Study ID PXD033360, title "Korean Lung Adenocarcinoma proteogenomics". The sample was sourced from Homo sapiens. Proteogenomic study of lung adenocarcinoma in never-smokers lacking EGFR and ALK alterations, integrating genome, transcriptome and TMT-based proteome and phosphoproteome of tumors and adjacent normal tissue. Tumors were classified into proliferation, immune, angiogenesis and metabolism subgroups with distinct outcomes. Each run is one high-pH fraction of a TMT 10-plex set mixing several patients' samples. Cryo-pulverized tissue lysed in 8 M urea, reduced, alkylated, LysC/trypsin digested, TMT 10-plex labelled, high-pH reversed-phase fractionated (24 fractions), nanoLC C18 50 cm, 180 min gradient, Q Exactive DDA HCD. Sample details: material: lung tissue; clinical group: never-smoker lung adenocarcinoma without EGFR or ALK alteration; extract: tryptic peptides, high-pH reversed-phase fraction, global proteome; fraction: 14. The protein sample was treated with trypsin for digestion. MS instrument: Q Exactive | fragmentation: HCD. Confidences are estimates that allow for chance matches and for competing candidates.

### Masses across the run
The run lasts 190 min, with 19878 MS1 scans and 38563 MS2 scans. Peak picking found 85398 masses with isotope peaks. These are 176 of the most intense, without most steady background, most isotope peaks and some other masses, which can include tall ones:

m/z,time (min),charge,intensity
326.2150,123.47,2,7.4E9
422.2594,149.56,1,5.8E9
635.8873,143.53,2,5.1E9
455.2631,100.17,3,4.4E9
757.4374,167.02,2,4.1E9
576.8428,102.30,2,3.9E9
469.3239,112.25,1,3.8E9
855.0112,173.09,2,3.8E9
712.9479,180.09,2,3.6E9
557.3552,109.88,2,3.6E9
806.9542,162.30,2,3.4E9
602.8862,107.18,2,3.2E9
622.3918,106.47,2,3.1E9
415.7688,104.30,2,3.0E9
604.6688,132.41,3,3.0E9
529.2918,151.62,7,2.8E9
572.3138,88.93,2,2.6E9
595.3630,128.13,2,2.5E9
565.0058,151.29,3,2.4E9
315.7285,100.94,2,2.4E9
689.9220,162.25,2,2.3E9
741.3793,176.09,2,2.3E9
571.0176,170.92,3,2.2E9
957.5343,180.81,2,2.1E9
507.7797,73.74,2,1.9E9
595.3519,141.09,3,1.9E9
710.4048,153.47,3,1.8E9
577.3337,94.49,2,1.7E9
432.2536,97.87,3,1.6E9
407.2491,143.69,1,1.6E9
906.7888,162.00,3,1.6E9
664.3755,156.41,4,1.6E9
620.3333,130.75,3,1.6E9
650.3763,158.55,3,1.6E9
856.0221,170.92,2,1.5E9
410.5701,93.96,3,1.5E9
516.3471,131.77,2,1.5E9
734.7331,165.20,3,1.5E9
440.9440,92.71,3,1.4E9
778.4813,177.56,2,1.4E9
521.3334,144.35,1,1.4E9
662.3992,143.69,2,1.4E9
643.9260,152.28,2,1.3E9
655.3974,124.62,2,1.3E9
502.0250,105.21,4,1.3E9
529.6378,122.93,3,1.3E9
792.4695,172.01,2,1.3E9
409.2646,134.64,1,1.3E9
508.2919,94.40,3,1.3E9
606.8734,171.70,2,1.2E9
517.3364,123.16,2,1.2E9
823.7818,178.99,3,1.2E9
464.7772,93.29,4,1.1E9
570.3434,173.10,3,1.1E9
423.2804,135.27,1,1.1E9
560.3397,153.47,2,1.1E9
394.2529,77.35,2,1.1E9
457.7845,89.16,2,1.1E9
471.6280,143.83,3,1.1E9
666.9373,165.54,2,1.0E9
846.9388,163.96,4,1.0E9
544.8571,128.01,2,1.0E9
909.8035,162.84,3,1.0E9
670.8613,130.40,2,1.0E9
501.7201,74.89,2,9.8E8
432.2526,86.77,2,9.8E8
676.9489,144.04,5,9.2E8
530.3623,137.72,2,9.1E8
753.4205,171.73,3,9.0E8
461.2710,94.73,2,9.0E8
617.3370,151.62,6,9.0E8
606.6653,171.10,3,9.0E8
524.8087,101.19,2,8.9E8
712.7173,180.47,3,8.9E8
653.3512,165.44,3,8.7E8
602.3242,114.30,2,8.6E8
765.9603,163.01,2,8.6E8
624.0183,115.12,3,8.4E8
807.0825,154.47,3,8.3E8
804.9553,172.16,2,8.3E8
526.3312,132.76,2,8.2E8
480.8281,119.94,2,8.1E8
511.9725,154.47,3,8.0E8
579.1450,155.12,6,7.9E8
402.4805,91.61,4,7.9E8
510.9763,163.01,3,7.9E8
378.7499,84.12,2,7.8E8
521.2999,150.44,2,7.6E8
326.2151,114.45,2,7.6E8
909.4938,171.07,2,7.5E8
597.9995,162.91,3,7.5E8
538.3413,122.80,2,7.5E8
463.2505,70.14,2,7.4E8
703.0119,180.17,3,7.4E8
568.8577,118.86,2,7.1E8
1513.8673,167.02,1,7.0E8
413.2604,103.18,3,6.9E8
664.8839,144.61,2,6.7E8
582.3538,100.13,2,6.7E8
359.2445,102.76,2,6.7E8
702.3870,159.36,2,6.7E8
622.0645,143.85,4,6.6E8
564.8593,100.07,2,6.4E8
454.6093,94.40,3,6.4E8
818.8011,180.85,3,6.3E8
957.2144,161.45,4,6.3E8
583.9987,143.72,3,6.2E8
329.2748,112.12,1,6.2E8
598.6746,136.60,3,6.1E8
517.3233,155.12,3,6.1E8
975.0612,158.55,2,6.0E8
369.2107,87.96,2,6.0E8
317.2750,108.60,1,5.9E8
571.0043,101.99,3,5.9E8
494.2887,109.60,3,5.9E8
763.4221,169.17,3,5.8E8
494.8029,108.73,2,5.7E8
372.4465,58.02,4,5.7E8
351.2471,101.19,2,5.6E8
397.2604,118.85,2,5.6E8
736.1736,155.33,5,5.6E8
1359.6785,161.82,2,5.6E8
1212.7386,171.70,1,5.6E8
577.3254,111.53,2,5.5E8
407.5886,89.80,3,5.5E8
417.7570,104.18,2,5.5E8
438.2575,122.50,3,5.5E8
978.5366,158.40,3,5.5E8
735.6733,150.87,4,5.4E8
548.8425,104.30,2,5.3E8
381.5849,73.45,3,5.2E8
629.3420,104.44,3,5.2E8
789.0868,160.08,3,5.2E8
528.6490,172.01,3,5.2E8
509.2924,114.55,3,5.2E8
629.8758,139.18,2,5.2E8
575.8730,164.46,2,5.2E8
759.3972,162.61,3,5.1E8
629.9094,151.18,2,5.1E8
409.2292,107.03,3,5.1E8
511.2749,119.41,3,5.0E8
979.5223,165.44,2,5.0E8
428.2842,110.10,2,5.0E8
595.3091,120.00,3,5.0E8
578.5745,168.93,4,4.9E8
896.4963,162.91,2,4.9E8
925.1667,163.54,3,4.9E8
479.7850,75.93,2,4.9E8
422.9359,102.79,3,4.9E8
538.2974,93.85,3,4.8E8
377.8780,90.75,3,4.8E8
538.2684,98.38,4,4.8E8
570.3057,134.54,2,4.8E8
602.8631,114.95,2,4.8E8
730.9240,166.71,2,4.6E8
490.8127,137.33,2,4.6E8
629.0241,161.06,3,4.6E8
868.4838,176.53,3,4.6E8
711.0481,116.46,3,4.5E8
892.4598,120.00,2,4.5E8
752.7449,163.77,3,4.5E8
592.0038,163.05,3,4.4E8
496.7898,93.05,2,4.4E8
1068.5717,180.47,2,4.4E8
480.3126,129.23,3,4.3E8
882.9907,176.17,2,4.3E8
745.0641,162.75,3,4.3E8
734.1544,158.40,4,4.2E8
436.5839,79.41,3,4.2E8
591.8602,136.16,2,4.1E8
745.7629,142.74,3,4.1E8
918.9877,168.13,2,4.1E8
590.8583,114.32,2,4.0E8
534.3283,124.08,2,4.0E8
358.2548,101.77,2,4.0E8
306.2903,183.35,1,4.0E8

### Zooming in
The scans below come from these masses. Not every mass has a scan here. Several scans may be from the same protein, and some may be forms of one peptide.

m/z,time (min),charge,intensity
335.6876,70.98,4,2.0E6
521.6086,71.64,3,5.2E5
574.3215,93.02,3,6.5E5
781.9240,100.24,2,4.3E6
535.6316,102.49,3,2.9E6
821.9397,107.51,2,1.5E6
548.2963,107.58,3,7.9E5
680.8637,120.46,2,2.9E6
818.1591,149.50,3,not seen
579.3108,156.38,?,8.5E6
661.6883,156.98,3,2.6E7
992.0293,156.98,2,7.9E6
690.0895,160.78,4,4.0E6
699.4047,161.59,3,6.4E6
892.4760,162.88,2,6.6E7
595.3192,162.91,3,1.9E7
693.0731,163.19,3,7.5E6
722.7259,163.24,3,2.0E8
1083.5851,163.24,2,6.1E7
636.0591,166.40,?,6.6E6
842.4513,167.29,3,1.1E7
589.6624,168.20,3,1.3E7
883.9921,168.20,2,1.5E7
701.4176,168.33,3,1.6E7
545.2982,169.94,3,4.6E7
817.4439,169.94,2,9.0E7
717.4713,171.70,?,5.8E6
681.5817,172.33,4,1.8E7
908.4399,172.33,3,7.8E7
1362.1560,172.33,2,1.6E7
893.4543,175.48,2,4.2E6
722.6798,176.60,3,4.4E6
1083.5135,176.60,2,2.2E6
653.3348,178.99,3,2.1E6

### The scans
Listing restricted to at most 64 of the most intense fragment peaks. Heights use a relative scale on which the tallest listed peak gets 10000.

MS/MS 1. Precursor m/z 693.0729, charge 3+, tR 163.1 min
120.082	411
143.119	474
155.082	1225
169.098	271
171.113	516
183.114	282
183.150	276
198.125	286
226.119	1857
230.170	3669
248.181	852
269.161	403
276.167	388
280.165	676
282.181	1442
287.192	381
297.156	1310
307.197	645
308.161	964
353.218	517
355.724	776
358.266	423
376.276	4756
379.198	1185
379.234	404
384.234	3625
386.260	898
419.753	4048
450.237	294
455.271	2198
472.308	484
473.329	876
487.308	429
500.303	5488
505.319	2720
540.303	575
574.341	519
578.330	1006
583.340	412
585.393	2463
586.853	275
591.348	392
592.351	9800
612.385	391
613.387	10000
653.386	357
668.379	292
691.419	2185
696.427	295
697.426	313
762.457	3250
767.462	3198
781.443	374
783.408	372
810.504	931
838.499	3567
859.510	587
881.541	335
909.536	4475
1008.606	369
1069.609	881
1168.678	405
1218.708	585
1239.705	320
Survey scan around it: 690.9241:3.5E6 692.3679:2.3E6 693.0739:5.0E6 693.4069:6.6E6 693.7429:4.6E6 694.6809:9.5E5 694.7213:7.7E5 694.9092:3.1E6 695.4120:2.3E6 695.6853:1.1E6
Peak assignments: {"376.276": "y1 +K(tmt)", "505.319": "y2 +E", "592.351": "y3 +S", "691.419": "y4 +V", "762.457": "y5 +A", "859.510": "y6 +P", "1069.609": "y8 +D(-h2o)L", "1168.678": "y9 +V", "1239.705": "y10 +A", "287.192": "b1 +(tmt)-G", "386.260": "b2 +V", "500.303": "b3 +N", "613.387": "b4 +L", "767.462": "b6 +PG", "838.499": "b7 +A", "909.536": "b8 +A", "1008.606": "b9 +V", "1218.708": "b11 +D(-h2o)L", "487.308": "y2-18", "574.341": "y3-18", "358.266": "a2", "472.308": "a3", "585.393": "a4", "810.504": "a7", "881.541": "a8", "143.119": "internal AV-28", "155.082": "internal PG", "169.098": "internal PA", "171.113": "internal AV", "226.119": "internal PGA", "282.181": "internal LPA", "297.156": "internal PGAA", "308.161": "internal D(-h2o)LP", "379.198": "internal D(-h2o)LPA", "230.170": "whole tag"}
Interpretation: (tmt)-GVNLPGAAVD(-h2o)LPAVSEK(tmt)
ID confidence: good, 90%

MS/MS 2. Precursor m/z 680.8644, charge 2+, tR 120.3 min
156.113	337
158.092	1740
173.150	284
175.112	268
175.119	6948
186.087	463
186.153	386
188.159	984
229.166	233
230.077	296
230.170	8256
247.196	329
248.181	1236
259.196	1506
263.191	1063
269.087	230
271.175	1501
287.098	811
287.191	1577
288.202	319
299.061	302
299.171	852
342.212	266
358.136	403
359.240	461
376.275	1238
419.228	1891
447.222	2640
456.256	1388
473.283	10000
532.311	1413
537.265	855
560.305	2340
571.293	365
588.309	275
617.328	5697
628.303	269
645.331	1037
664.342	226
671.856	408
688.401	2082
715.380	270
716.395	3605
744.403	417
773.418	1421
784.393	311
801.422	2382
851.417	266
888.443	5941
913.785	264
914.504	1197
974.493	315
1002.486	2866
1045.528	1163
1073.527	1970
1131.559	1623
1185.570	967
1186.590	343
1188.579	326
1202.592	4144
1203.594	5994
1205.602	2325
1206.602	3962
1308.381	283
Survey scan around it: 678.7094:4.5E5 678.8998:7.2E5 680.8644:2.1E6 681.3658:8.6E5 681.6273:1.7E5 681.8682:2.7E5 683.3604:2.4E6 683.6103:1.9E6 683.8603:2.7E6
Peak assignments: {"175.119": "y1 +R", "288.202": "y2 +L", "359.240": "y3 +A", "473.283": "y4 +N", "588.309": "y5 +D", "645.331": "y6 +G", "744.403": "y7 +V", "801.422": "y8 +G", "914.504": "y9 +L", "287.191": "b1 +(tmt)-G", "447.222": "b2 +C(cam)", "560.305": "b3 +L", "617.328": "b4 +G", "716.395": "b5 +V", "773.418": "b6 +G", "888.443": "b7 +D", "1002.486": "b8 +N", "1073.527": "b9 +A", "158.092": "y1-17", "271.175": "y2-17", "342.212": "y3-17", "456.256": "y4-17", "628.303": "y6-17", "784.393": "y8-17", "259.196": "a1", "419.228": "a2", "532.311": "a3", "688.401": "a5", "974.493": "a8", "1045.528": "a9", "671.856": "p-18^2", "186.087": "internal NA", "230.077": "internal DN", "287.098": "internal GDN", "299.171": "internal NAL", "358.136": "internal GDNA", "230.170": "whole tag"}
Interpretation: (tmt)-GC(cam)LGVGDNALR
ID confidence: firm, 99%

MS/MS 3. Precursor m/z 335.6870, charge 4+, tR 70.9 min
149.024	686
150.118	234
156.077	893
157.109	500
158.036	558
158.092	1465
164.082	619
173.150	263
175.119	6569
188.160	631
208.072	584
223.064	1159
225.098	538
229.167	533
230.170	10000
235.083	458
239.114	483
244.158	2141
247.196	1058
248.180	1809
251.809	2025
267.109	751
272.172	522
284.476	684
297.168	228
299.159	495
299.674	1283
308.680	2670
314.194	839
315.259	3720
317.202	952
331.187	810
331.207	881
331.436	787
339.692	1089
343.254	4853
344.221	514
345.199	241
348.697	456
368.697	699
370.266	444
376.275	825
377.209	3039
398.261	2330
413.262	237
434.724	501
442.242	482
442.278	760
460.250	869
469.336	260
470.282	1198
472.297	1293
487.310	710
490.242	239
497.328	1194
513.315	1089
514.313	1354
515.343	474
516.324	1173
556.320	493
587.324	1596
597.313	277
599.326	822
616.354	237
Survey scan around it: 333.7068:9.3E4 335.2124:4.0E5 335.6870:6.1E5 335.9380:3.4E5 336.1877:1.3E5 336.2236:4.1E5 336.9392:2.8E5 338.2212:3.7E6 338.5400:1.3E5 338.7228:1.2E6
Peak assignments: {"175.119": "y1 +R", "487.310": "y4 +GVR", "244.158": "y4^2", "616.354": "y5 +E", "308.680": "y5^2", "377.209": "y6^2 +H", "251.809": "y6^3", "434.724": "y7^2 +N(deam)", "343.254": "b1 +(tmt)-I", "472.297": "b2 +E", "587.324": "b3 +N(deam)", "157.109": "y1-18", "158.092": "y1-17", "314.194": "y2-17", "413.262": "y3-17", "470.282": "y4-17", "599.326": "y5-17", "299.674": "y5-18^2", "368.697": "y6-17^2", "490.242": "y8-18^2", "315.259": "a1", "331.187": "p-18^4", "239.114": "internal HE-28", "267.109": "internal HE", "442.242": "internal EGVR", "230.170": "whole tag", "331.436": "p-18^4+i"}
Interpretation: (tmt)-IEN(deam)HEGVRR
ID confidence: firm, 99%

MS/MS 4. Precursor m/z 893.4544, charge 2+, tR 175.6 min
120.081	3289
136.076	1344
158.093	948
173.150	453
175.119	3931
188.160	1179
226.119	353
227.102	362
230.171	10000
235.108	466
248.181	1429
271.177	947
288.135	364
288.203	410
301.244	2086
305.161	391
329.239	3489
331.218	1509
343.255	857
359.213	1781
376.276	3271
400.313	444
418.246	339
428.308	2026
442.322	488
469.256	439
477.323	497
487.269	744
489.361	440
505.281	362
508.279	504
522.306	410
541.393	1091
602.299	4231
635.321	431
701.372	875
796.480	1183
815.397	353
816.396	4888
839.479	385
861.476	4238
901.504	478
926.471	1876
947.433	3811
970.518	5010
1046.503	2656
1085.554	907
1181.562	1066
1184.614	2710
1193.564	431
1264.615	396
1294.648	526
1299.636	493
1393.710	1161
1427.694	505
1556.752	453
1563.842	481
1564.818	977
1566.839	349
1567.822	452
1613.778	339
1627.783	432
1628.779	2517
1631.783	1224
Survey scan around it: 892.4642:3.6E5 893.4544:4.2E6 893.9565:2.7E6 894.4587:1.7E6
Peak assignments: {"175.119": "y1 +R", "288.203": "y2 +I", "522.306": "y4 +SF", "839.479": "y7 +VFA", "970.518": "y8 +M", "1085.554": "y9 +D", "1184.614": "y10 +V", "1299.636": "y11 +D", "1427.694": "y12 +Q", "359.213": "b1 +(tmt)-E", "487.269": "b2 +Q", "602.299": "b3 +D", "701.372": "b4 +V", "816.396": "b5 +D", "947.433": "b6 +M", "1046.503": "b7 +V", "1193.564": "b8 +F", "1264.615": "b9 +A", "158.093": "y1-17", "271.177": "y2-17", "418.246": "y3-17", "505.281": "y4-17", "469.256": "b2-18", "331.218": "a1", "235.108": "internal SF", "120.081": "imm F", "230.171": "whole tag"}
Interpretation: (tmt)-EQDVDMVFASFIR
ID confidence: firm, 99%

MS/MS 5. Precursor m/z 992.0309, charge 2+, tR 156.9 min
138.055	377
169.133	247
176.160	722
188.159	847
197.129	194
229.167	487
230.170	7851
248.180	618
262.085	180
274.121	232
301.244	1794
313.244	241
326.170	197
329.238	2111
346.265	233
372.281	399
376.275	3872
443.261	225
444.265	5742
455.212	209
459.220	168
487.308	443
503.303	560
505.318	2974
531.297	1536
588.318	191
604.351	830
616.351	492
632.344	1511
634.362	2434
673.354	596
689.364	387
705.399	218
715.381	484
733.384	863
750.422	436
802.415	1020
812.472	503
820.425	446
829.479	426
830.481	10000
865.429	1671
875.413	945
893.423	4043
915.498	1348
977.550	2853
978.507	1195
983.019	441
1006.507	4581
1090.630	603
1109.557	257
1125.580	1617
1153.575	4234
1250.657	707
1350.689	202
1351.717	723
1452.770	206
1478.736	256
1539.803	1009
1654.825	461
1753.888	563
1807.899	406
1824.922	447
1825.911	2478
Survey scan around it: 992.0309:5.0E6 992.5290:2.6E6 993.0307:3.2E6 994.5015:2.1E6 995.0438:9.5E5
Peak assignments: {"376.275": "y1 +K(tmt)", "505.318": "y2 +E", "634.362": "y3 +E", "830.481": "y5 +PV", "977.550": "y6 +F", "1090.630": "y7 +L", "1250.657": "y8 +C(cam)", "1351.717": "y9 +T", "1452.770": "y10 +T", "1539.803": "y11 +S", "1654.825": "y12 +D", "329.238": "b1 +(tmt)-V", "444.265": "b2 +D", "531.297": "b3 +S", "632.344": "b4 +T", "893.423": "b6 +TC(cam)", "1006.507": "b7 +L", "1153.575": "b8 +F", "1478.736": "b11 +PVE", "487.308": "y2-18", "616.351": "y3-18", "812.472": "y5-18", "715.381": "b5-18", "875.413": "b6-18", "301.244": "a1", "503.303": "a3", "604.351": "a4", "865.429": "a6", "978.507": "a7", "1125.580": "a8", "983.019": "p-18^2", "169.133": "internal PV-28", "197.129": "internal PV", "262.085": "internal TC(cam)", "274.121": "internal C(cam)L", "326.170": "internal PVE", "455.212": "internal PVEE", "230.170": "whole tag"}
Interpretation: (tmt)-VDSTTC(cam)LFPVEEK(tmt)
ID confidence: firm, 99%

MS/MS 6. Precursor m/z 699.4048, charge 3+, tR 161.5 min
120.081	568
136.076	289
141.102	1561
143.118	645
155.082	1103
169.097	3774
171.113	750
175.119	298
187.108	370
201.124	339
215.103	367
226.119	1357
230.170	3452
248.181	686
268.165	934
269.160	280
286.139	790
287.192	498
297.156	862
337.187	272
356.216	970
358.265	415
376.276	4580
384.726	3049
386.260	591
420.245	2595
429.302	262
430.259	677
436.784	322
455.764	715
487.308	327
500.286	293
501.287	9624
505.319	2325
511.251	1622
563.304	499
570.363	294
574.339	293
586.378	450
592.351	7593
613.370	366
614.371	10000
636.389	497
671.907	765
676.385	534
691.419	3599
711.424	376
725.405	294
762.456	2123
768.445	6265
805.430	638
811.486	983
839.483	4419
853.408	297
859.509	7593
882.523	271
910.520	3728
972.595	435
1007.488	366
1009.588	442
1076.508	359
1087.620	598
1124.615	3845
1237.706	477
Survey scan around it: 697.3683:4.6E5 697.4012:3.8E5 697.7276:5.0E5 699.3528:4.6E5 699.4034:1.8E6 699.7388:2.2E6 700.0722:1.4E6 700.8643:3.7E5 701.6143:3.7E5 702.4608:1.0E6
Against scan 1, the neutral mass is about 19.00 Da heavier. The peaks in common include scan 1's b1, b2, y1, y2, y3, y4, y5 and y6. Moved by the same mass: scan 1's b11 to 1237.706.
Peak assignments: {"376.276": "y1 +K(tmt)", "505.319": "y2 +E", "592.351": "y3 +S", "691.419": "y4 +V", "762.456": "y5 +A", "859.509": "y6 +P", "430.259": "y6^2", "972.595": "y7 +L", "1087.620": "y8 +D", "287.192": "b1 +(tmt)-G", "386.260": "b2 +V", "501.287": "b3 +N(deam)", "614.371": "b4 +L", "711.424": "b5 +P", "768.445": "b6 +G", "839.483": "b7 +A", "910.520": "b8 +A", "1009.588": "b9 +V", "1124.615": "b10 +D", "1237.706": "b11 +L", "487.308": "y2-18", "574.339": "y3-18", "358.265": "a2", "586.378": "a4", "811.486": "a7", "882.523": "a8", "141.102": "internal PA-28", "143.118": "internal AV-28", "155.082": "internal PG", "169.097": "internal PA", "171.113": "internal AV", "187.108": "internal VS", "215.103": "internal VN(deam)", "226.119": "internal PGA", "268.165": "internal LPG", "286.139": "internal AVD", "297.156": "internal PGAA", "511.251": "internal PGAAVD", "230.170": "whole tag"}
Interpretation: (tmt)-GVN(deam)LPGAAVDLPAVSEK(tmt)
ID confidence: firm, 99%

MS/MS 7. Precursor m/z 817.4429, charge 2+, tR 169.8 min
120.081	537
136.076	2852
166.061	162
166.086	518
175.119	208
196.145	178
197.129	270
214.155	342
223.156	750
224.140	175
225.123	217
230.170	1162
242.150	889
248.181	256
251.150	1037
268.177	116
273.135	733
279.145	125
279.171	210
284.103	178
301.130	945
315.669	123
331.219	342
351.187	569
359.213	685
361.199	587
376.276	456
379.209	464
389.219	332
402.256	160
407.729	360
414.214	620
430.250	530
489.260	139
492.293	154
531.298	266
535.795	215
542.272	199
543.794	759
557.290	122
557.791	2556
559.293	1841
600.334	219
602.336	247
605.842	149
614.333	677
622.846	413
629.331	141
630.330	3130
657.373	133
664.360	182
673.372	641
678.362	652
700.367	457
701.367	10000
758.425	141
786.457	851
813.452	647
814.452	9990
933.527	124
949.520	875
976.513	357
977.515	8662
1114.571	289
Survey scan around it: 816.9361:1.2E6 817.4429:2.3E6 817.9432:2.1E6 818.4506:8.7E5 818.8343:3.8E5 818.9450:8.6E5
Peak assignments: {"166.086": "y1 +F", "279.171": "y2 +L", "657.373": "y5 +HLQ", "933.527": "y7 +IY", "359.213": "b1 +(tmt)-E", "430.250": "b2 +A", "559.293": "b3 +E", "630.330": "b4 +A", "701.367": "b5 +A", "814.452": "b6 +I", "977.515": "b7 +Y", "1114.571": "b8 +H", "557.791": "b8^2", "614.333": "b9^2 +L", "678.362": "b10^2 +Q", "389.219": "y3-18", "629.331": "y11-18^2", "331.219": "a1", "402.256": "a2", "531.298": "a3", "602.336": "a4", "673.372": "a5", "786.457": "a6", "949.520": "a7", "214.155": "internal LQ-28", "223.156": "internal HL-28", "242.150": "internal LQ", "251.150": "internal HL", "273.135": "internal YH-28", "301.130": "internal YH", "379.209": "internal HLQ", "414.214": "internal IYH", "492.293": "internal HLQL", "542.272": "internal YHLQ", "120.081": "imm F", "136.076": "imm Y", "230.170": "whole tag"}
Interpretation: (tmt)-EAEAAIYHLQLF
ID confidence: firm, 99%

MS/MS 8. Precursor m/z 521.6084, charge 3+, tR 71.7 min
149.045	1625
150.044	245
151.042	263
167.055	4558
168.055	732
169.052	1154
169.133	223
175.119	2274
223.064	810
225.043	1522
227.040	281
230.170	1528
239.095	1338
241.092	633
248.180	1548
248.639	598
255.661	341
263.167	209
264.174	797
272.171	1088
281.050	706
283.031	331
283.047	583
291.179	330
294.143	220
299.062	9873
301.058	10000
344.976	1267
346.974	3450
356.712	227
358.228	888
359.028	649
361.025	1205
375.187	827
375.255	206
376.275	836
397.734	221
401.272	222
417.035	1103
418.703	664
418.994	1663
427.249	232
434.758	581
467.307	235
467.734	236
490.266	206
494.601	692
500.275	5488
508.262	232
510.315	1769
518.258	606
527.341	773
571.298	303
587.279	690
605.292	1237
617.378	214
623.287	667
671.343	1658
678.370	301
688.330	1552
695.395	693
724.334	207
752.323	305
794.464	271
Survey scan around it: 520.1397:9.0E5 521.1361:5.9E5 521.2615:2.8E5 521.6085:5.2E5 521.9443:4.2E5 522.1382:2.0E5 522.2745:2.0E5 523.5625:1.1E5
Peak assignments: {"175.119": "y1 +R", "527.341": "y4 +PVR", "264.174": "y4^2", "356.712": "y6^2 +GQ", "358.228": "b1 +(tmt)-Q", "518.258": "b2 +C(cam)", "605.292": "b3 +S", "752.323": "b4 +M(ox)", "510.315": "y4-17", "255.661": "y4-17^2", "695.395": "y6-17", "794.464": "y7-17", "397.734": "y7-17^2", "587.279": "b3-18", "688.330": "b4-64", "490.266": "a2", "724.334": "a4", "500.275": "p-64^3", "230.170": "whole tag"}
Interpretation: (tmt)-QC(cam)SM(ox)VGQPVRR
ID confidence: good, 90%

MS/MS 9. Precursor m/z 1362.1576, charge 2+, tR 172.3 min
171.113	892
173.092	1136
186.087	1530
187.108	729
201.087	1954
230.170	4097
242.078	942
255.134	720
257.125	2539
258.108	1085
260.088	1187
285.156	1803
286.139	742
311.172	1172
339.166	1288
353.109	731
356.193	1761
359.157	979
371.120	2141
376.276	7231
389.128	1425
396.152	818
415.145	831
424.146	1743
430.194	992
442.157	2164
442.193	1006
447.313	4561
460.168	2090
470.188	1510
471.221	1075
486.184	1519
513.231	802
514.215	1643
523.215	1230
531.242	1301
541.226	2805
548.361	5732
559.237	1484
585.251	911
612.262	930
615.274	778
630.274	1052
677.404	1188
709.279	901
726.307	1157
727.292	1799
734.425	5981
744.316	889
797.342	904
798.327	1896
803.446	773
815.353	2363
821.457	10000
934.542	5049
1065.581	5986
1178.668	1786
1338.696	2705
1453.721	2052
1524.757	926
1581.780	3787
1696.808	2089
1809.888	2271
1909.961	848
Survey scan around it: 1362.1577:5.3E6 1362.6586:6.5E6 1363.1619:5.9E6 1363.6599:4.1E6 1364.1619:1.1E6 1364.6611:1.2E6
Peak assignments: {"376.276": "y1 +K(tmt)", "447.313": "y2 +A", "548.361": "y3 +T", "677.404": "y4 +E", "734.425": "y5 +G", "821.457": "y6 +S", "934.542": "y7 +L", "1065.581": "y8 +M", "1178.668": "y9 +I", "1338.696": "y10 +C(cam)", "1453.721": "y11 +D", "1524.757": "y12 +A", "1581.780": "y13 +G", "1696.808": "y14 +D", "1809.888": "y15 +L", "201.087": "b2 +AE", "258.108": "b3 +G", "460.168": "b5 +SD", "559.237": "b6 +V", "630.274": "b7 +A", "744.316": "b8 +N", "815.353": "b9 +A", "803.446": "y6-18", "442.157": "b5-18", "541.226": "b6-18", "612.262": "b7-18", "726.307": "b8-18", "727.292": "b8-17", "797.342": "b9-18", "798.327": "b9-17", "173.092": "a2", "531.242": "a6", "171.113": "internal VA", "186.087": "internal AN", "242.078": "internal GSD-18", "257.125": "internal ANA", "260.088": "internal GSD", "285.156": "internal VAN", "286.139": "internal DVA", "356.193": "internal VANA", "359.157": "internal GSDV", "389.128": "internal EGSD", "230.170": "whole tag"}
Interpretation: AEGSDVANAVLDGADC(cam)IMLSGETAK(tmt)
ID confidence: firm, 99%

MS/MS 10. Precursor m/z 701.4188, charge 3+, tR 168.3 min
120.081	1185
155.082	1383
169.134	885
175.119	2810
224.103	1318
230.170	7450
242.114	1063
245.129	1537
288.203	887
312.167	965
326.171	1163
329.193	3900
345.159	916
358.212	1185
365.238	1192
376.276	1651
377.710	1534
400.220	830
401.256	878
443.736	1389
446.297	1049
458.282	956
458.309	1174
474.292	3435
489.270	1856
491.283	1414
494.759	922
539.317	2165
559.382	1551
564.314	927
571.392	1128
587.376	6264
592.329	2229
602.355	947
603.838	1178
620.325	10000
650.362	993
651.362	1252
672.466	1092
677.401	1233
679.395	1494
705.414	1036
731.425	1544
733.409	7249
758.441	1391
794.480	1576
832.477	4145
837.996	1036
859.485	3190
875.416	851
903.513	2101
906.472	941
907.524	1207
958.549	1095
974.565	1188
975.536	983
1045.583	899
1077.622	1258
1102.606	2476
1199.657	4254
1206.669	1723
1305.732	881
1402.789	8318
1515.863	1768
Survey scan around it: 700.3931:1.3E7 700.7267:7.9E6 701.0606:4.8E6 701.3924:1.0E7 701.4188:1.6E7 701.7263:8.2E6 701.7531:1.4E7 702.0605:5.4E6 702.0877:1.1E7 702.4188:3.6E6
Peak assignments: nothing assigned
Interpretation: no reliable match

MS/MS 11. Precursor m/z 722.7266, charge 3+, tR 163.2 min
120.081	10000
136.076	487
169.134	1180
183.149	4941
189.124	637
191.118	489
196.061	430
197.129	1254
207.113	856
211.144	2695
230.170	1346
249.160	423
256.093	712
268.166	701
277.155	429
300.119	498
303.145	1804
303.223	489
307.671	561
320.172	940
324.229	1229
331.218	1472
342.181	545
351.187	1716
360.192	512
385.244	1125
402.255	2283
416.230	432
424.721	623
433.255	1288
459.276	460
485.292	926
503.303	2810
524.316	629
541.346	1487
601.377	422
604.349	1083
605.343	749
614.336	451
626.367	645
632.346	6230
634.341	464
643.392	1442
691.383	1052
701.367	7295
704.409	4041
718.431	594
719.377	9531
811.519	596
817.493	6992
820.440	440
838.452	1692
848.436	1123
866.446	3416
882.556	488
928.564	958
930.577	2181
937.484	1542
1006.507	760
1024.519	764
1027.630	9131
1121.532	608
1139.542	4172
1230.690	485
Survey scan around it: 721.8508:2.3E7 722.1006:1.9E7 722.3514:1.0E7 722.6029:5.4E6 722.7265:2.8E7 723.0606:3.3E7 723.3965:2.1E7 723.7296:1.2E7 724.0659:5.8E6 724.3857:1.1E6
Peak assignments: {"189.124": "y2 +AV", "385.244": "y4 +PV", "541.346": "y5 +R", "704.409": "y6 +Y", "817.493": "y7 +L", "930.577": "y8 +I", "1027.630": "y9 +P", "331.218": "b1 +(tmt)-T", "402.255": "b2 +A", "503.303": "b3 +T", "632.346": "b4 +E", "719.377": "b5 +S", "866.446": "b6 +F", "937.484": "b7 +A", "1024.519": "b8 +S", "1139.542": "b9 +D", "524.316": "y5-17", "485.292": "b3-18", "614.336": "b4-18", "701.367": "b5-18", "848.436": "b6-18", "1006.507": "b8-18", "1121.532": "b9-18", "303.223": "a1", "604.349": "a4", "691.383": "a5", "838.452": "a6", "169.134": "internal PV-28", "183.149": "internal PI-28", "197.129": "internal PV", "211.144": "internal PI", "249.160": "internal LY-28", "268.166": "internal PVA", "277.155": "internal LY", "300.119": "internal SDP", "320.172": "internal YR", "324.229": "internal PIL", "433.255": "internal LYR", "643.392": "internal PILYR", "120.081": "imm F", "136.076": "imm Y", "230.170": "whole tag"}
Interpretation: (tmt)-TATESFASDPILYRPVAV
ID confidence: firm, 99%

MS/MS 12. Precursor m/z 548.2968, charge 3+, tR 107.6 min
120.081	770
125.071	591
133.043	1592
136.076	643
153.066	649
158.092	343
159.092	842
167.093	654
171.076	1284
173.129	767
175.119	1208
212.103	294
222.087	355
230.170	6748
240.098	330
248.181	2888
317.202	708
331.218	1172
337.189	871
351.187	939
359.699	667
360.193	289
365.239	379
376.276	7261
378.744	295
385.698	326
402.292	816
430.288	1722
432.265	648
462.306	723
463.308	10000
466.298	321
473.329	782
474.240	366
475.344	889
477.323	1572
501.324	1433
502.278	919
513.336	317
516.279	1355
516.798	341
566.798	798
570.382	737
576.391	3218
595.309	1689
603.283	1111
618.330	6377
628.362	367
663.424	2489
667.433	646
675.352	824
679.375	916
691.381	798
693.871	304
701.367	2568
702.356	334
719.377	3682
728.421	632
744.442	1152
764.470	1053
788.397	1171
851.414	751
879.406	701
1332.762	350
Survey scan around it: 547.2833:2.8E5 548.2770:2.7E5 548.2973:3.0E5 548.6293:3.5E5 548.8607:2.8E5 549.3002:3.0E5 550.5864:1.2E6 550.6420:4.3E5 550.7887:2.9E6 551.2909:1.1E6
Peak assignments: {"376.276": "y1 +K(tmt)", "463.308": "y2 +S", "576.391": "y3 +L", "663.424": "y4 +S", "764.470": "y5 +T", "331.218": "b1 +(tmt)-T", "432.265": "b2 +T", "618.330": "b4 +DA", "719.377": "b5 +T", "879.406": "b6 +C(cam)", "701.367": "b5-18", "691.381": "a5", "851.414": "a6", "133.043": "imm C(cam)", "230.170": "whole tag"}
Interpretation: (tmt)-TTDATC(cam)TSLSK(tmt)
ID confidence: firm, 99%

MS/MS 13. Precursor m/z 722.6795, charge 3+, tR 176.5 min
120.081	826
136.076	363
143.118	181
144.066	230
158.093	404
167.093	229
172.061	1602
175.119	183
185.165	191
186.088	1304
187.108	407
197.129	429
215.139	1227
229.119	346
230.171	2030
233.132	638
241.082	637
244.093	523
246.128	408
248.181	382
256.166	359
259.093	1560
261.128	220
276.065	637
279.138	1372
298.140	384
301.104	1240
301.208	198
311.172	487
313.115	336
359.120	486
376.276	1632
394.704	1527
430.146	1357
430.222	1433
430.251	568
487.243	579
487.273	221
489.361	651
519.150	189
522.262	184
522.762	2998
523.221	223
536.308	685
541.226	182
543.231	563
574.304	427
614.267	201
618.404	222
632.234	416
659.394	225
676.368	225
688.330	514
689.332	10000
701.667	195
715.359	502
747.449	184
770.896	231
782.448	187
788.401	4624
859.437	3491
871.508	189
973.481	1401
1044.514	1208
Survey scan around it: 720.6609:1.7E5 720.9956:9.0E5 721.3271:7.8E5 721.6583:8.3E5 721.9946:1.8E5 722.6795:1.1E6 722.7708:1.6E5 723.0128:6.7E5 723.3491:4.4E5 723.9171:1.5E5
Peak assignments: {"279.138": "y2 +M(ox)L", "301.208": "b1 +(tmt)-A", "430.251": "b2 +E", "487.273": "b3 +G", "574.304": "b4 +S", "689.332": "b5 +D", "788.401": "b6 +V", "859.437": "b7 +A", "973.481": "b8 +N", "1044.514": "b9 +A", "215.139": "y2-64", "261.128": "y2-18", "158.093": "internal AN-28", "186.088": "internal AN", "229.119": "internal LD", "244.093": "internal DGA", "276.065": "internal DC(cam)", "359.120": "internal DGAD", "230.171": "whole tag"}
Interpretation: (tmt)-AEGSDVANAVLDGADC(cam)IM(ox)L
ID confidence: firm, 99%

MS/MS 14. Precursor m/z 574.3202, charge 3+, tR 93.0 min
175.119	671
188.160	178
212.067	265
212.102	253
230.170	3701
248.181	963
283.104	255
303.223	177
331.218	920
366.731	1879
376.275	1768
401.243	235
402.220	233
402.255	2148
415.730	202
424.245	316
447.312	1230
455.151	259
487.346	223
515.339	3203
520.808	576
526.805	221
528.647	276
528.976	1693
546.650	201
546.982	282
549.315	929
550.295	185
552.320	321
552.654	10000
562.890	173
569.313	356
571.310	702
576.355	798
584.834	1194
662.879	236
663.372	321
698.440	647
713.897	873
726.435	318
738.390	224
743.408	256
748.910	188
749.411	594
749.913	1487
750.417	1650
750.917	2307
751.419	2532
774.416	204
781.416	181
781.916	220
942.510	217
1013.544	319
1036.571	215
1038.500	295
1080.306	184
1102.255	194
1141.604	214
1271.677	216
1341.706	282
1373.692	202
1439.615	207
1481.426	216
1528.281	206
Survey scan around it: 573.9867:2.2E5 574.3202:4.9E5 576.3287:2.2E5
Peak assignments: {"376.275": "y1 +K(tmt)", "447.312": "y2 +A", "576.355": "y3 +E", "366.731": "y4^2 +R", "424.245": "y5^2 +D", "331.218": "b1 +(tmt)-T", "402.255": "b2 +A", "515.339": "b3 +L", "726.435": "b5 +PN", "415.730": "y5-17^2", "303.223": "a1", "487.346": "a3", "698.440": "a5", "552.654": "p-64^3", "230.170": "whole tag"}
Interpretation: (tmt)-TALPNM(ox)DREAK(tmt) with an M+1 precursor
ID confidence: firm, 98%

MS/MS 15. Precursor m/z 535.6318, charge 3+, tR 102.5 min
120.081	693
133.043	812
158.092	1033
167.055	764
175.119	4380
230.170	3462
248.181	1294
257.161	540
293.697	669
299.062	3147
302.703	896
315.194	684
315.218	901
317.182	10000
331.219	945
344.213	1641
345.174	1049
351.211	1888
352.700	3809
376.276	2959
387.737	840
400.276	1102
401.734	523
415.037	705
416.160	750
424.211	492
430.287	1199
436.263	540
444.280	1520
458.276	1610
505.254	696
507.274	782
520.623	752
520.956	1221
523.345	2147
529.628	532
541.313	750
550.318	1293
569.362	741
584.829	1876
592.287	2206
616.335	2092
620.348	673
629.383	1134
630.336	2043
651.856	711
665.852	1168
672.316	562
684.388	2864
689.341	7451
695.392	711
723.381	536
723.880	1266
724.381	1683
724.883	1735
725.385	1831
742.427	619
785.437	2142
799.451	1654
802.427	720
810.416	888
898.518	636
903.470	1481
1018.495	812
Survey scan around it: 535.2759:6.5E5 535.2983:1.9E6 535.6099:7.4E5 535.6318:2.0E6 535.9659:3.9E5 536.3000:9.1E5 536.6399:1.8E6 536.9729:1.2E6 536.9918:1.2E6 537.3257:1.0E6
Peak assignments: {"175.119": "y1 +R", "505.254": "y4 +C(cam)AV", "592.287": "y5 +S", "689.341": "y6 +P", "345.174": "y6^2", "802.427": "y7 +L", "903.470": "y8 +T", "1018.495": "y9 +D", "331.219": "b1 +(tmt)-T", "430.287": "b2 +V", "293.697": "b3^2 +R", "351.211": "b4^2 +D", "401.734": "b5^2 +T", "458.276": "b6^2 +L", "550.318": "b8^2 +PS", "630.336": "b9^2 +C(cam)", "665.852": "b10^2 +A", "158.092": "y1-17", "257.161": "y2-17", "672.316": "y6-17", "569.362": "b3-17", "684.388": "b4-17", "785.437": "b5-17", "898.518": "b6-17", "541.313": "b8-18^2", "529.628": "p-17^3", "416.160": "internal PSC(cam)A", "133.043": "imm C(cam)", "230.170": "whole tag"}
Interpretation: (tmt)-TVRDTLPSC(cam)AVR with an M+1 precursor
ID confidence: firm, 99%

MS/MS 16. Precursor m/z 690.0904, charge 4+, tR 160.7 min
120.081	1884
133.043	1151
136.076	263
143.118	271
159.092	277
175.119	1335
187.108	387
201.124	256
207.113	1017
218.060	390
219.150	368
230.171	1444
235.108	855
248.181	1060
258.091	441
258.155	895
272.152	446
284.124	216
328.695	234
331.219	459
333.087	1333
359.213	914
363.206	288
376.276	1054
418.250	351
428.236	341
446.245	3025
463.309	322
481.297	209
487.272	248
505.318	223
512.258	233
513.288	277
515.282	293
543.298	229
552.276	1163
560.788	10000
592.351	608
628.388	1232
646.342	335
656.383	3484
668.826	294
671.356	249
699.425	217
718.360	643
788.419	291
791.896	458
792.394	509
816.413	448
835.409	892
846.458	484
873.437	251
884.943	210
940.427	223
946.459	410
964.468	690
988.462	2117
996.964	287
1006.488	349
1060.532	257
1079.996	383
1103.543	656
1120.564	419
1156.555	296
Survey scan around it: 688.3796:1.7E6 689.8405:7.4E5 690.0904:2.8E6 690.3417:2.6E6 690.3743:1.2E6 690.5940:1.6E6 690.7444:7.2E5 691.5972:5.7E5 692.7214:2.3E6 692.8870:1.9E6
Peak assignments: {"175.119": "y1 +R", "331.219": "y2 +R", "512.258": "y8^2", "1120.564": "y9 +P", "560.788": "y9^2", "668.826": "y11^2 +TD", "718.360": "y12^2 +V", "791.896": "y13^2 +F", "835.409": "y14^2 +S", "884.943": "y15^2 +V", "359.213": "b1 +(tmt)-E", "446.245": "b2 +S", "543.298": "b3 +P", "656.383": "b4 +L", "816.413": "b5 +C(cam)", "873.437": "b6 +G", "988.462": "b7 +D", "646.342": "y5-17", "846.458": "y7-17", "1006.488": "y8-17", "1103.543": "y9-17", "552.276": "y9-17^2", "428.236": "b2-18", "1156.555": "b9-18", "418.250": "a2", "628.388": "a4", "788.419": "a5", "187.108": "internal VS", "201.124": "internal VT", "207.113": "internal SF-28", "218.060": "internal C(cam)G", "235.108": "internal SF", "258.091": "internal PC(cam)", "333.087": "internal C(cam)GD", "120.081": "imm F", "133.043": "imm C(cam)", "230.171": "whole tag", "792.394": "y13^2+i"}
Interpretation: (tmt)-ESPLC(cam)GDVSFVTDPC(cam)SLNAFRR with an M+1 precursor
ID confidence: firm, 99%

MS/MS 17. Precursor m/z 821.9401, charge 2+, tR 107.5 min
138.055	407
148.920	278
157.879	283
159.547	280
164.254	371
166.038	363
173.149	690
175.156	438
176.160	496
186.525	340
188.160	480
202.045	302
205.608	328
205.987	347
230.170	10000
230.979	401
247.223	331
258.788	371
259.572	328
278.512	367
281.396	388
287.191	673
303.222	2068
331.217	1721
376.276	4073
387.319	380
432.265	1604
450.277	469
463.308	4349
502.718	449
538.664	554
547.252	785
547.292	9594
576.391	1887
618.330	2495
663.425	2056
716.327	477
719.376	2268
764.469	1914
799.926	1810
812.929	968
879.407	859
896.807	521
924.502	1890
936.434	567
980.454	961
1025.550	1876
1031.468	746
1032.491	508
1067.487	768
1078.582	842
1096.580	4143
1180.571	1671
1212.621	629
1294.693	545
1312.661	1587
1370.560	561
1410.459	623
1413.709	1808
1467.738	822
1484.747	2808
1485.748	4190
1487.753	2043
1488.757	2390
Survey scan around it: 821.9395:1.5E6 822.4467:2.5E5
The same neutral mass as scan 12, in a different charge state and at about the same time. Shared peaks include that scan's b4, b5, b6, y1, y2, y3, y4 and y5.
Peak assignments: {"376.276": "y1 +K(tmt)", "463.308": "y2 +S", "576.391": "y3 +L", "663.425": "y4 +S", "764.469": "y5 +T", "924.502": "y6 +C(cam)", "1025.550": "y7 +T", "1096.580": "y8 +A", "1312.661": "y10 +TD", "331.217": "b1 +(tmt)-T", "432.265": "b2 +T", "547.292": "b3 +D", "618.330": "b4 +A", "719.376": "b5 +T", "879.407": "b6 +C(cam)", "980.454": "b7 +T", "1067.487": "b8 +S", "1180.571": "b9 +L", "1078.582": "y8-18", "303.222": "a1", "812.929": "p-18^2", "230.170": "whole tag"}
Interpretation: (tmt)-TTDATC(cam)TSLSK(tmt)
ID confidence: firm, 99%

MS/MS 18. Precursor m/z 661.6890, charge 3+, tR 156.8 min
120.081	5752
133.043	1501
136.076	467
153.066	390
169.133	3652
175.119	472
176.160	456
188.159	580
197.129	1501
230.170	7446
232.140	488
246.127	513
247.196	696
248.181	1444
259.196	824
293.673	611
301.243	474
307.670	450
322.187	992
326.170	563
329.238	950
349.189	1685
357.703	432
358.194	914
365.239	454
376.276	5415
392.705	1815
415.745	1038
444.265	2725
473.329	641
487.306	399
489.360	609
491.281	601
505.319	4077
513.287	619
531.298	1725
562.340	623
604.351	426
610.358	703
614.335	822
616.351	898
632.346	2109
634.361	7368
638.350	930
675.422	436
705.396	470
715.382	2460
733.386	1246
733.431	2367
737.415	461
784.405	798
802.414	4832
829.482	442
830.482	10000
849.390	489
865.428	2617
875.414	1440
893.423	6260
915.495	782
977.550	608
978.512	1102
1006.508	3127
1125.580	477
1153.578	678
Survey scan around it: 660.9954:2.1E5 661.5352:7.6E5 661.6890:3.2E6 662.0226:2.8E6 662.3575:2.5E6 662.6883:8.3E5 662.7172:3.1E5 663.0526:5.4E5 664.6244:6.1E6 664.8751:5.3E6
Same neutral mass as scan 5, in a different charge state and at about the same time. The peaks in common include scan 5's b6, b7, b8, y1, y2, y3, y5 and y6.
Peak assignments: {"376.276": "y1 +K(tmt)", "505.319": "y2 +E", "634.361": "y3 +E", "733.431": "y4 +V", "830.482": "y5 +P", "415.745": "y5^2", "977.550": "y6 +F", "329.238": "b1 +(tmt)-V", "444.265": "b2 +D", "531.298": "b3 +S", "632.346": "b4 +T", "733.386": "b5 +T", "893.423": "b6 +C(cam)", "1006.508": "b7 +L", "1153.578": "b8 +F", "487.306": "y2-18", "616.351": "y3-18", "513.287": "b3-18", "614.335": "b4-18", "715.382": "b5-18", "875.414": "b6-18", "301.243": "a1", "604.351": "a4", "705.396": "a5", "865.428": "a6", "978.512": "a7", "1125.580": "a8", "169.133": "internal PV-28", "197.129": "internal PV", "326.170": "internal PVE", "120.081": "imm F", "133.043": "imm C(cam)", "230.170": "whole tag"}
Interpretation: (tmt)-VDSTTC(cam)LFPVEEK(tmt)
ID confidence: firm, 99%

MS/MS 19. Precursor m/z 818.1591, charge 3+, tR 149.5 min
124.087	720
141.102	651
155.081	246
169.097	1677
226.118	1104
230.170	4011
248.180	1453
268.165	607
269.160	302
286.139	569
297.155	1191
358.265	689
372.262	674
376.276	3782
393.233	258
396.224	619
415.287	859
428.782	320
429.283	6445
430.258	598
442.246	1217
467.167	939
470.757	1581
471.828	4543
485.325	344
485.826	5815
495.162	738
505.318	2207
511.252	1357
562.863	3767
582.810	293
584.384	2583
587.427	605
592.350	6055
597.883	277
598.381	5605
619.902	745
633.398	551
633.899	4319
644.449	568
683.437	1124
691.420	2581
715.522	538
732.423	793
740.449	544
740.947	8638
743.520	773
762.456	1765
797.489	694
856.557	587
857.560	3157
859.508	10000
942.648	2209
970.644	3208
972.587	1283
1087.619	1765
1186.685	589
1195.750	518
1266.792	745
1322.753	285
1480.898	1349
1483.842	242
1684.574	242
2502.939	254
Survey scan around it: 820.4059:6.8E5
Relative to scan 6, this peptide measures about 356.26 Da heavier. The peaks in common include scan 6's y2, y3, y4, y5, y6, y6^2, y7 and y8. Moved by the same mass: scan 6's b3 to 857.560 (b4 here), b4 to 970.644 (b5 here), b7 to 1195.750 (b8 here), b8 to 1266.792 (b9 here), b10 to 1480.898 (b11 here).
Peak assignments: {"376.276": "y1 +K(tmt)", "505.318": "y2 +E", "592.350": "y3 +S", "691.420": "y4 +V", "762.456": "y5 +A", "859.508": "y6 +P", "430.258": "y6^2", "972.587": "y7 +L", "1087.619": "y8 +D", "1186.685": "y9 +V", "587.427": "b1 +(tmt)-K(tmt)", "644.449": "b2 +G", "743.520": "b3 +V", "372.262": "b3^2", "857.560": "b4 +N", "429.283": "b4^2", "970.644": "b5 +L", "485.826": "b5^2", "562.863": "b7^2 +PG", "1195.750": "b8 +A", "598.381": "b8^2", "1266.792": "b9 +A", "633.899": "b9^2", "683.437": "b10^2 +V", "1480.898": "b11 +D", "740.947": "b11^2", "797.489": "b12^2 +L", "358.265": "y1-18", "715.522": "a3", "942.648": "a5", "141.102": "internal PA-28", "155.081": "internal PG", "169.097": "internal PA", "226.118": "internal PGA", "268.165": "internal LPG", "286.139": "internal AVD", "297.155": "internal PGAA", "396.224": "internal PGAAV", "511.252": "internal PGAAVD", "230.170": "whole tag"}
Interpretation: (tmt)-K(tmt)GVNLPGAAVDLPAVSEK(tmt)
ID confidence: firm, 99%

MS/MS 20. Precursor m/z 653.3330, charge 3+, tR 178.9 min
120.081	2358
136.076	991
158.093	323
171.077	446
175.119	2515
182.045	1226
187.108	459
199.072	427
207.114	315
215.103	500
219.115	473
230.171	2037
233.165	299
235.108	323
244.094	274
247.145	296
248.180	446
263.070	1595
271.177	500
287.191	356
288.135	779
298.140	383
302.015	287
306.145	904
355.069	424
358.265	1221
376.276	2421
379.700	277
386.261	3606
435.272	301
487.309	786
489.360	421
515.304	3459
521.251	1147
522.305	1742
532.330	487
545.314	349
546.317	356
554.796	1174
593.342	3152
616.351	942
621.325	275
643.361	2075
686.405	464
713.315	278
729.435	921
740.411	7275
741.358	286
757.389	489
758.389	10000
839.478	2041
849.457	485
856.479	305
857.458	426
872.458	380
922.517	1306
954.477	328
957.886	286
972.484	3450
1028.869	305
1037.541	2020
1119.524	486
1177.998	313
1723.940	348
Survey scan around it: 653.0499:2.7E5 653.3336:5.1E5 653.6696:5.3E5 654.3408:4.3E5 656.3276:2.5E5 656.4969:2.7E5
Compared with scan 4, the neutral mass is about 172.08 Da heavier. The peaks in common include that scan's y1, y4 and y7. Shifted by that mass: scan 4's b6 to 1119.524 (b8 here).
Peak assignments: {"175.119": "y1 +R", "435.272": "y3 +FI", "522.305": "y4 +S", "593.342": "y5 +A", "740.411": "y6 +F", "839.478": "y7 +V", "287.191": "b1 +(tmt)-G", "386.261": "b2 +V", "515.304": "b3 +E", "643.361": "b4 +Q", "758.389": "b5 +D", "857.458": "b6 +V", "972.484": "b7 +D", "1119.524": "b8 +M(ox)", "158.093": "y1-17", "271.177": "y2-17", "922.517": "y8-64", "1037.541": "y9-64", "741.358": "b5-17", "954.477": "b7-18", "358.265": "a2", "487.309": "a3", "187.108": "internal DV-28", "207.114": "internal SF-28", "215.103": "internal DV", "219.115": "internal FA", "235.108": "internal SF", "244.094": "internal QD", "247.145": "internal VF", "263.070": "internal DM(ox)", "288.135": "internal FAS-18", "306.145": "internal FAS", "120.081": "imm F", "230.171": "whole tag"}
Interpretation: (tmt)-GVEQDVDM(ox)VFASFIR
ID confidence: firm, 99%

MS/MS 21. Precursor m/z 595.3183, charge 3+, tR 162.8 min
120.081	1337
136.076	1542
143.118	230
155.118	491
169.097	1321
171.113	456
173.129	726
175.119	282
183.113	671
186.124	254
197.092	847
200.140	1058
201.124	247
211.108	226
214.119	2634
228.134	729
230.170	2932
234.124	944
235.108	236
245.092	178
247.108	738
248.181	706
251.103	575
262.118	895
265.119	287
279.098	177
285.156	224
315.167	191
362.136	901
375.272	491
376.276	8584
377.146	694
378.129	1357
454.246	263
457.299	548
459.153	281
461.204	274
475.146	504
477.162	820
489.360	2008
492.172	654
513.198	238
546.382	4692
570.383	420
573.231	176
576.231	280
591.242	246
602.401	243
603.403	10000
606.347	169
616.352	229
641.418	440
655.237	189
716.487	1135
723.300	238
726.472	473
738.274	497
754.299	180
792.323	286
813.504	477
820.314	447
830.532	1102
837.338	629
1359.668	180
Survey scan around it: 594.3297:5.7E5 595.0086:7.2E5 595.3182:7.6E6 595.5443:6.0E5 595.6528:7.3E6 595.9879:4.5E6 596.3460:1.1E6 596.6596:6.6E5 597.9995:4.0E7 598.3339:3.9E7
Peak assignments: {"376.276": "y1 +K(tmt)", "489.360": "y2 +L", "546.382": "y3 +G", "603.403": "y4 +G", "716.487": "y5 +L", "830.532": "y6 +N", "214.119": "b2 +VN", "591.242": "b5 +FDD", "754.299": "b6 +Y", "813.504": "y6-17", "197.092": "b2-17", "573.231": "b5-18", "837.338": "b7-18", "186.124": "a2", "143.118": "internal LG-28", "171.113": "internal LG", "173.129": "internal TV-28", "183.113": "internal TV-18", "200.140": "internal NL-28", "201.124": "internal TV", "228.134": "internal NL", "234.124": "internal NF-28", "247.108": "internal YT-18", "251.103": "internal DY-28", "262.118": "internal NF", "265.119": "internal YT", "279.098": "internal DY", "285.156": "internal NLG", "315.167": "internal TVN", "377.146": "internal NFD", "378.129": "internal FDD", "492.172": "internal NFDD", "120.081": "imm F", "136.076": "imm Y", "230.170": "whole tag"}
Interpretation: VNFDDYTVNLGGLK(tmt)
ID confidence: firm, 99%

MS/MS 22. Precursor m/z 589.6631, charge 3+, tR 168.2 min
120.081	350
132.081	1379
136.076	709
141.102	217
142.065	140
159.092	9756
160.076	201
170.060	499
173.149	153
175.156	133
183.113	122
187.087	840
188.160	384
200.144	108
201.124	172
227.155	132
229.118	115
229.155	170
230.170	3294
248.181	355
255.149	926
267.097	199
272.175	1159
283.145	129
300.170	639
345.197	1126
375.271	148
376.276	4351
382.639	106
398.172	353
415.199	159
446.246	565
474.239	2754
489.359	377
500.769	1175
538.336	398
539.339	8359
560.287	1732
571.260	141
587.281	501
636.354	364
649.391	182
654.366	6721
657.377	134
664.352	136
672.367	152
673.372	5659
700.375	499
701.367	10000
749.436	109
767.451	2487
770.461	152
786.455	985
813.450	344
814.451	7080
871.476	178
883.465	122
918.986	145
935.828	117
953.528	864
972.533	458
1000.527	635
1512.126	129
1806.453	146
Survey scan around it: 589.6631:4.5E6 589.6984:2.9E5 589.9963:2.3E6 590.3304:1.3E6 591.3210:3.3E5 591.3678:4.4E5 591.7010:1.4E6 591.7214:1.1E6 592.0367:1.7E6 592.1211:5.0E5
Peak assignments: {"376.276": "y1 +K(tmt)", "539.339": "y2 +Y", "654.366": "y3 +D", "767.451": "y4 +L", "953.528": "y5 +W", "345.197": "b1 +(tmt)-D", "474.239": "b2 +E", "701.367": "b4 +NI", "814.451": "b5 +L", "1000.527": "b6 +W", "636.354": "y3-18", "749.436": "y4-18", "571.260": "b3-17", "446.246": "a2", "560.287": "a3", "673.372": "a4", "786.455": "a5", "972.533": "a6", "201.124": "internal LD-28", "229.118": "internal LD", "272.175": "internal LW-28", "300.170": "internal LW", "415.199": "internal WLD", "136.076": "imm Y", "159.092": "imm W", "230.170": "whole tag"}
Interpretation: (tmt)-DENILWLDYK(tmt)
ID confidence: firm, 99%

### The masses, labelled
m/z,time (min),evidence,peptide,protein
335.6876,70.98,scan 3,(tmt)-IEN(deam)HEGVRR,PKM
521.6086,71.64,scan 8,(tmt)-QC(cam)SM(ox)VGQPVRR,MUC6
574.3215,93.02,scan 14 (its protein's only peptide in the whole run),(tmt)-TALPNM(ox)DREAK(tmt) with an M+1 precursor,CDH11 (or a close relative) (rests on one peptide)
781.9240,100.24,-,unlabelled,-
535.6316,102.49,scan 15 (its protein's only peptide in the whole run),(tmt)-TVRDTLPSC(cam)AVR with an M+1 precursor,PGLYRP2 (rests on one peptide)
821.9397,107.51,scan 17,(tmt)-TTDATC(cam)TSLSK(tmt),FBXL20
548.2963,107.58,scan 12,(tmt)-TTDATC(cam)TSLSK(tmt),FBXL20
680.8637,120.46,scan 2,(tmt)-GC(cam)LGVGDNALR,FBXL20
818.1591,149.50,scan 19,(tmt)-K(tmt)GVNLPGAAVDLPAVSEK(tmt),PKM
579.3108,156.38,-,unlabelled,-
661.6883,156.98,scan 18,(tmt)-VDSTTC(cam)LFPVEEK(tmt),GFPT1
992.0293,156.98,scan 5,(tmt)-VDSTTC(cam)LFPVEEK(tmt),GFPT1
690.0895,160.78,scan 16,(tmt)-ESPLC(cam)GDVSFVTDPC(cam)SLNAFRR with an M+1 precursor,MUC6
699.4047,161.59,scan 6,(tmt)-GVN(deam)LPGAAVDLPAVSEK(tmt),PKM
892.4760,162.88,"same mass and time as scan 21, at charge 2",VNFDDYTVNLGGLK(tmt),GFPT1
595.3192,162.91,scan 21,VNFDDYTVNLGGLK(tmt),GFPT1
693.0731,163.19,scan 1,(tmt)-GVNLPGAAVD(-h2o)LPAVSEK(tmt),PKM
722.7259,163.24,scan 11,(tmt)-TATESFASDPILYRPVAV,PKM
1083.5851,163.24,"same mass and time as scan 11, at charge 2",(tmt)-TATESFASDPILYRPVAV,PKM
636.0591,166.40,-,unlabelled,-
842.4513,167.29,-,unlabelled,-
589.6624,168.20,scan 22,(tmt)-DENILWLDYK(tmt),PKM
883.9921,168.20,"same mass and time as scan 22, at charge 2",(tmt)-DENILWLDYK(tmt),PKM
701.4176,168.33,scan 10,unlabelled,-
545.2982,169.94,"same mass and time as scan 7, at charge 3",(tmt)-EAEAAIYHLQLF,PKM
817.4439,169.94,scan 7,(tmt)-EAEAAIYHLQLF,PKM
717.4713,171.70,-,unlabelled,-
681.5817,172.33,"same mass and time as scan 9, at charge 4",AEGSDVANAVLDGADC(cam)IMLSGETAK(tmt),PKM
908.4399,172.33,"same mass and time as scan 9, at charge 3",AEGSDVANAVLDGADC(cam)IMLSGETAK(tmt),PKM
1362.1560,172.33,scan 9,AEGSDVANAVLDGADC(cam)IMLSGETAK(tmt),PKM
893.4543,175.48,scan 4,(tmt)-EQDVDMVFASFIR,PKM
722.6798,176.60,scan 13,(tmt)-AEGSDVANAVLDGADC(cam)IM(ox)L,PKM
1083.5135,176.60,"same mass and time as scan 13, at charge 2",(tmt)-AEGSDVANAVLDGADC(cam)IM(ox)L,PKM
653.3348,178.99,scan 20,(tmt)-GVEQDVDM(ox)VFASFIR,PKM

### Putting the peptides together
- Scans 1, 3, 4, 6, 7, 9, 11, 13, 19, 20 and 22: 10 peptides of Pyruvate kinase PKM (PKM, P14618). These scans cover residues 93-110, 153-162, 207-224, 232-246, 271-279, 343-367 and 384-395 of its 531 residues.
- Scans 2, 12 and 17: 2 peptides of F-box/LRR-repeat protein 20 (FBXL20, Q96IG2). These scans cover residues 100-110 and 130-140 of its 436 residues.
- Scans 5, 18 and 21: 2 peptides of Glutamine--fructose-6-phosphate aminotransferase [isomerizing] 1 (GFPT1, Q06210). These scans cover residues 259-271 and 362-375 of its 699 residues.
- Scans 8 and 16: 2 peptides of Mucin-6 (MUC6, Q6W4X9). These scans cover residues 280-290 and 1033-1054 of its 2439 residues.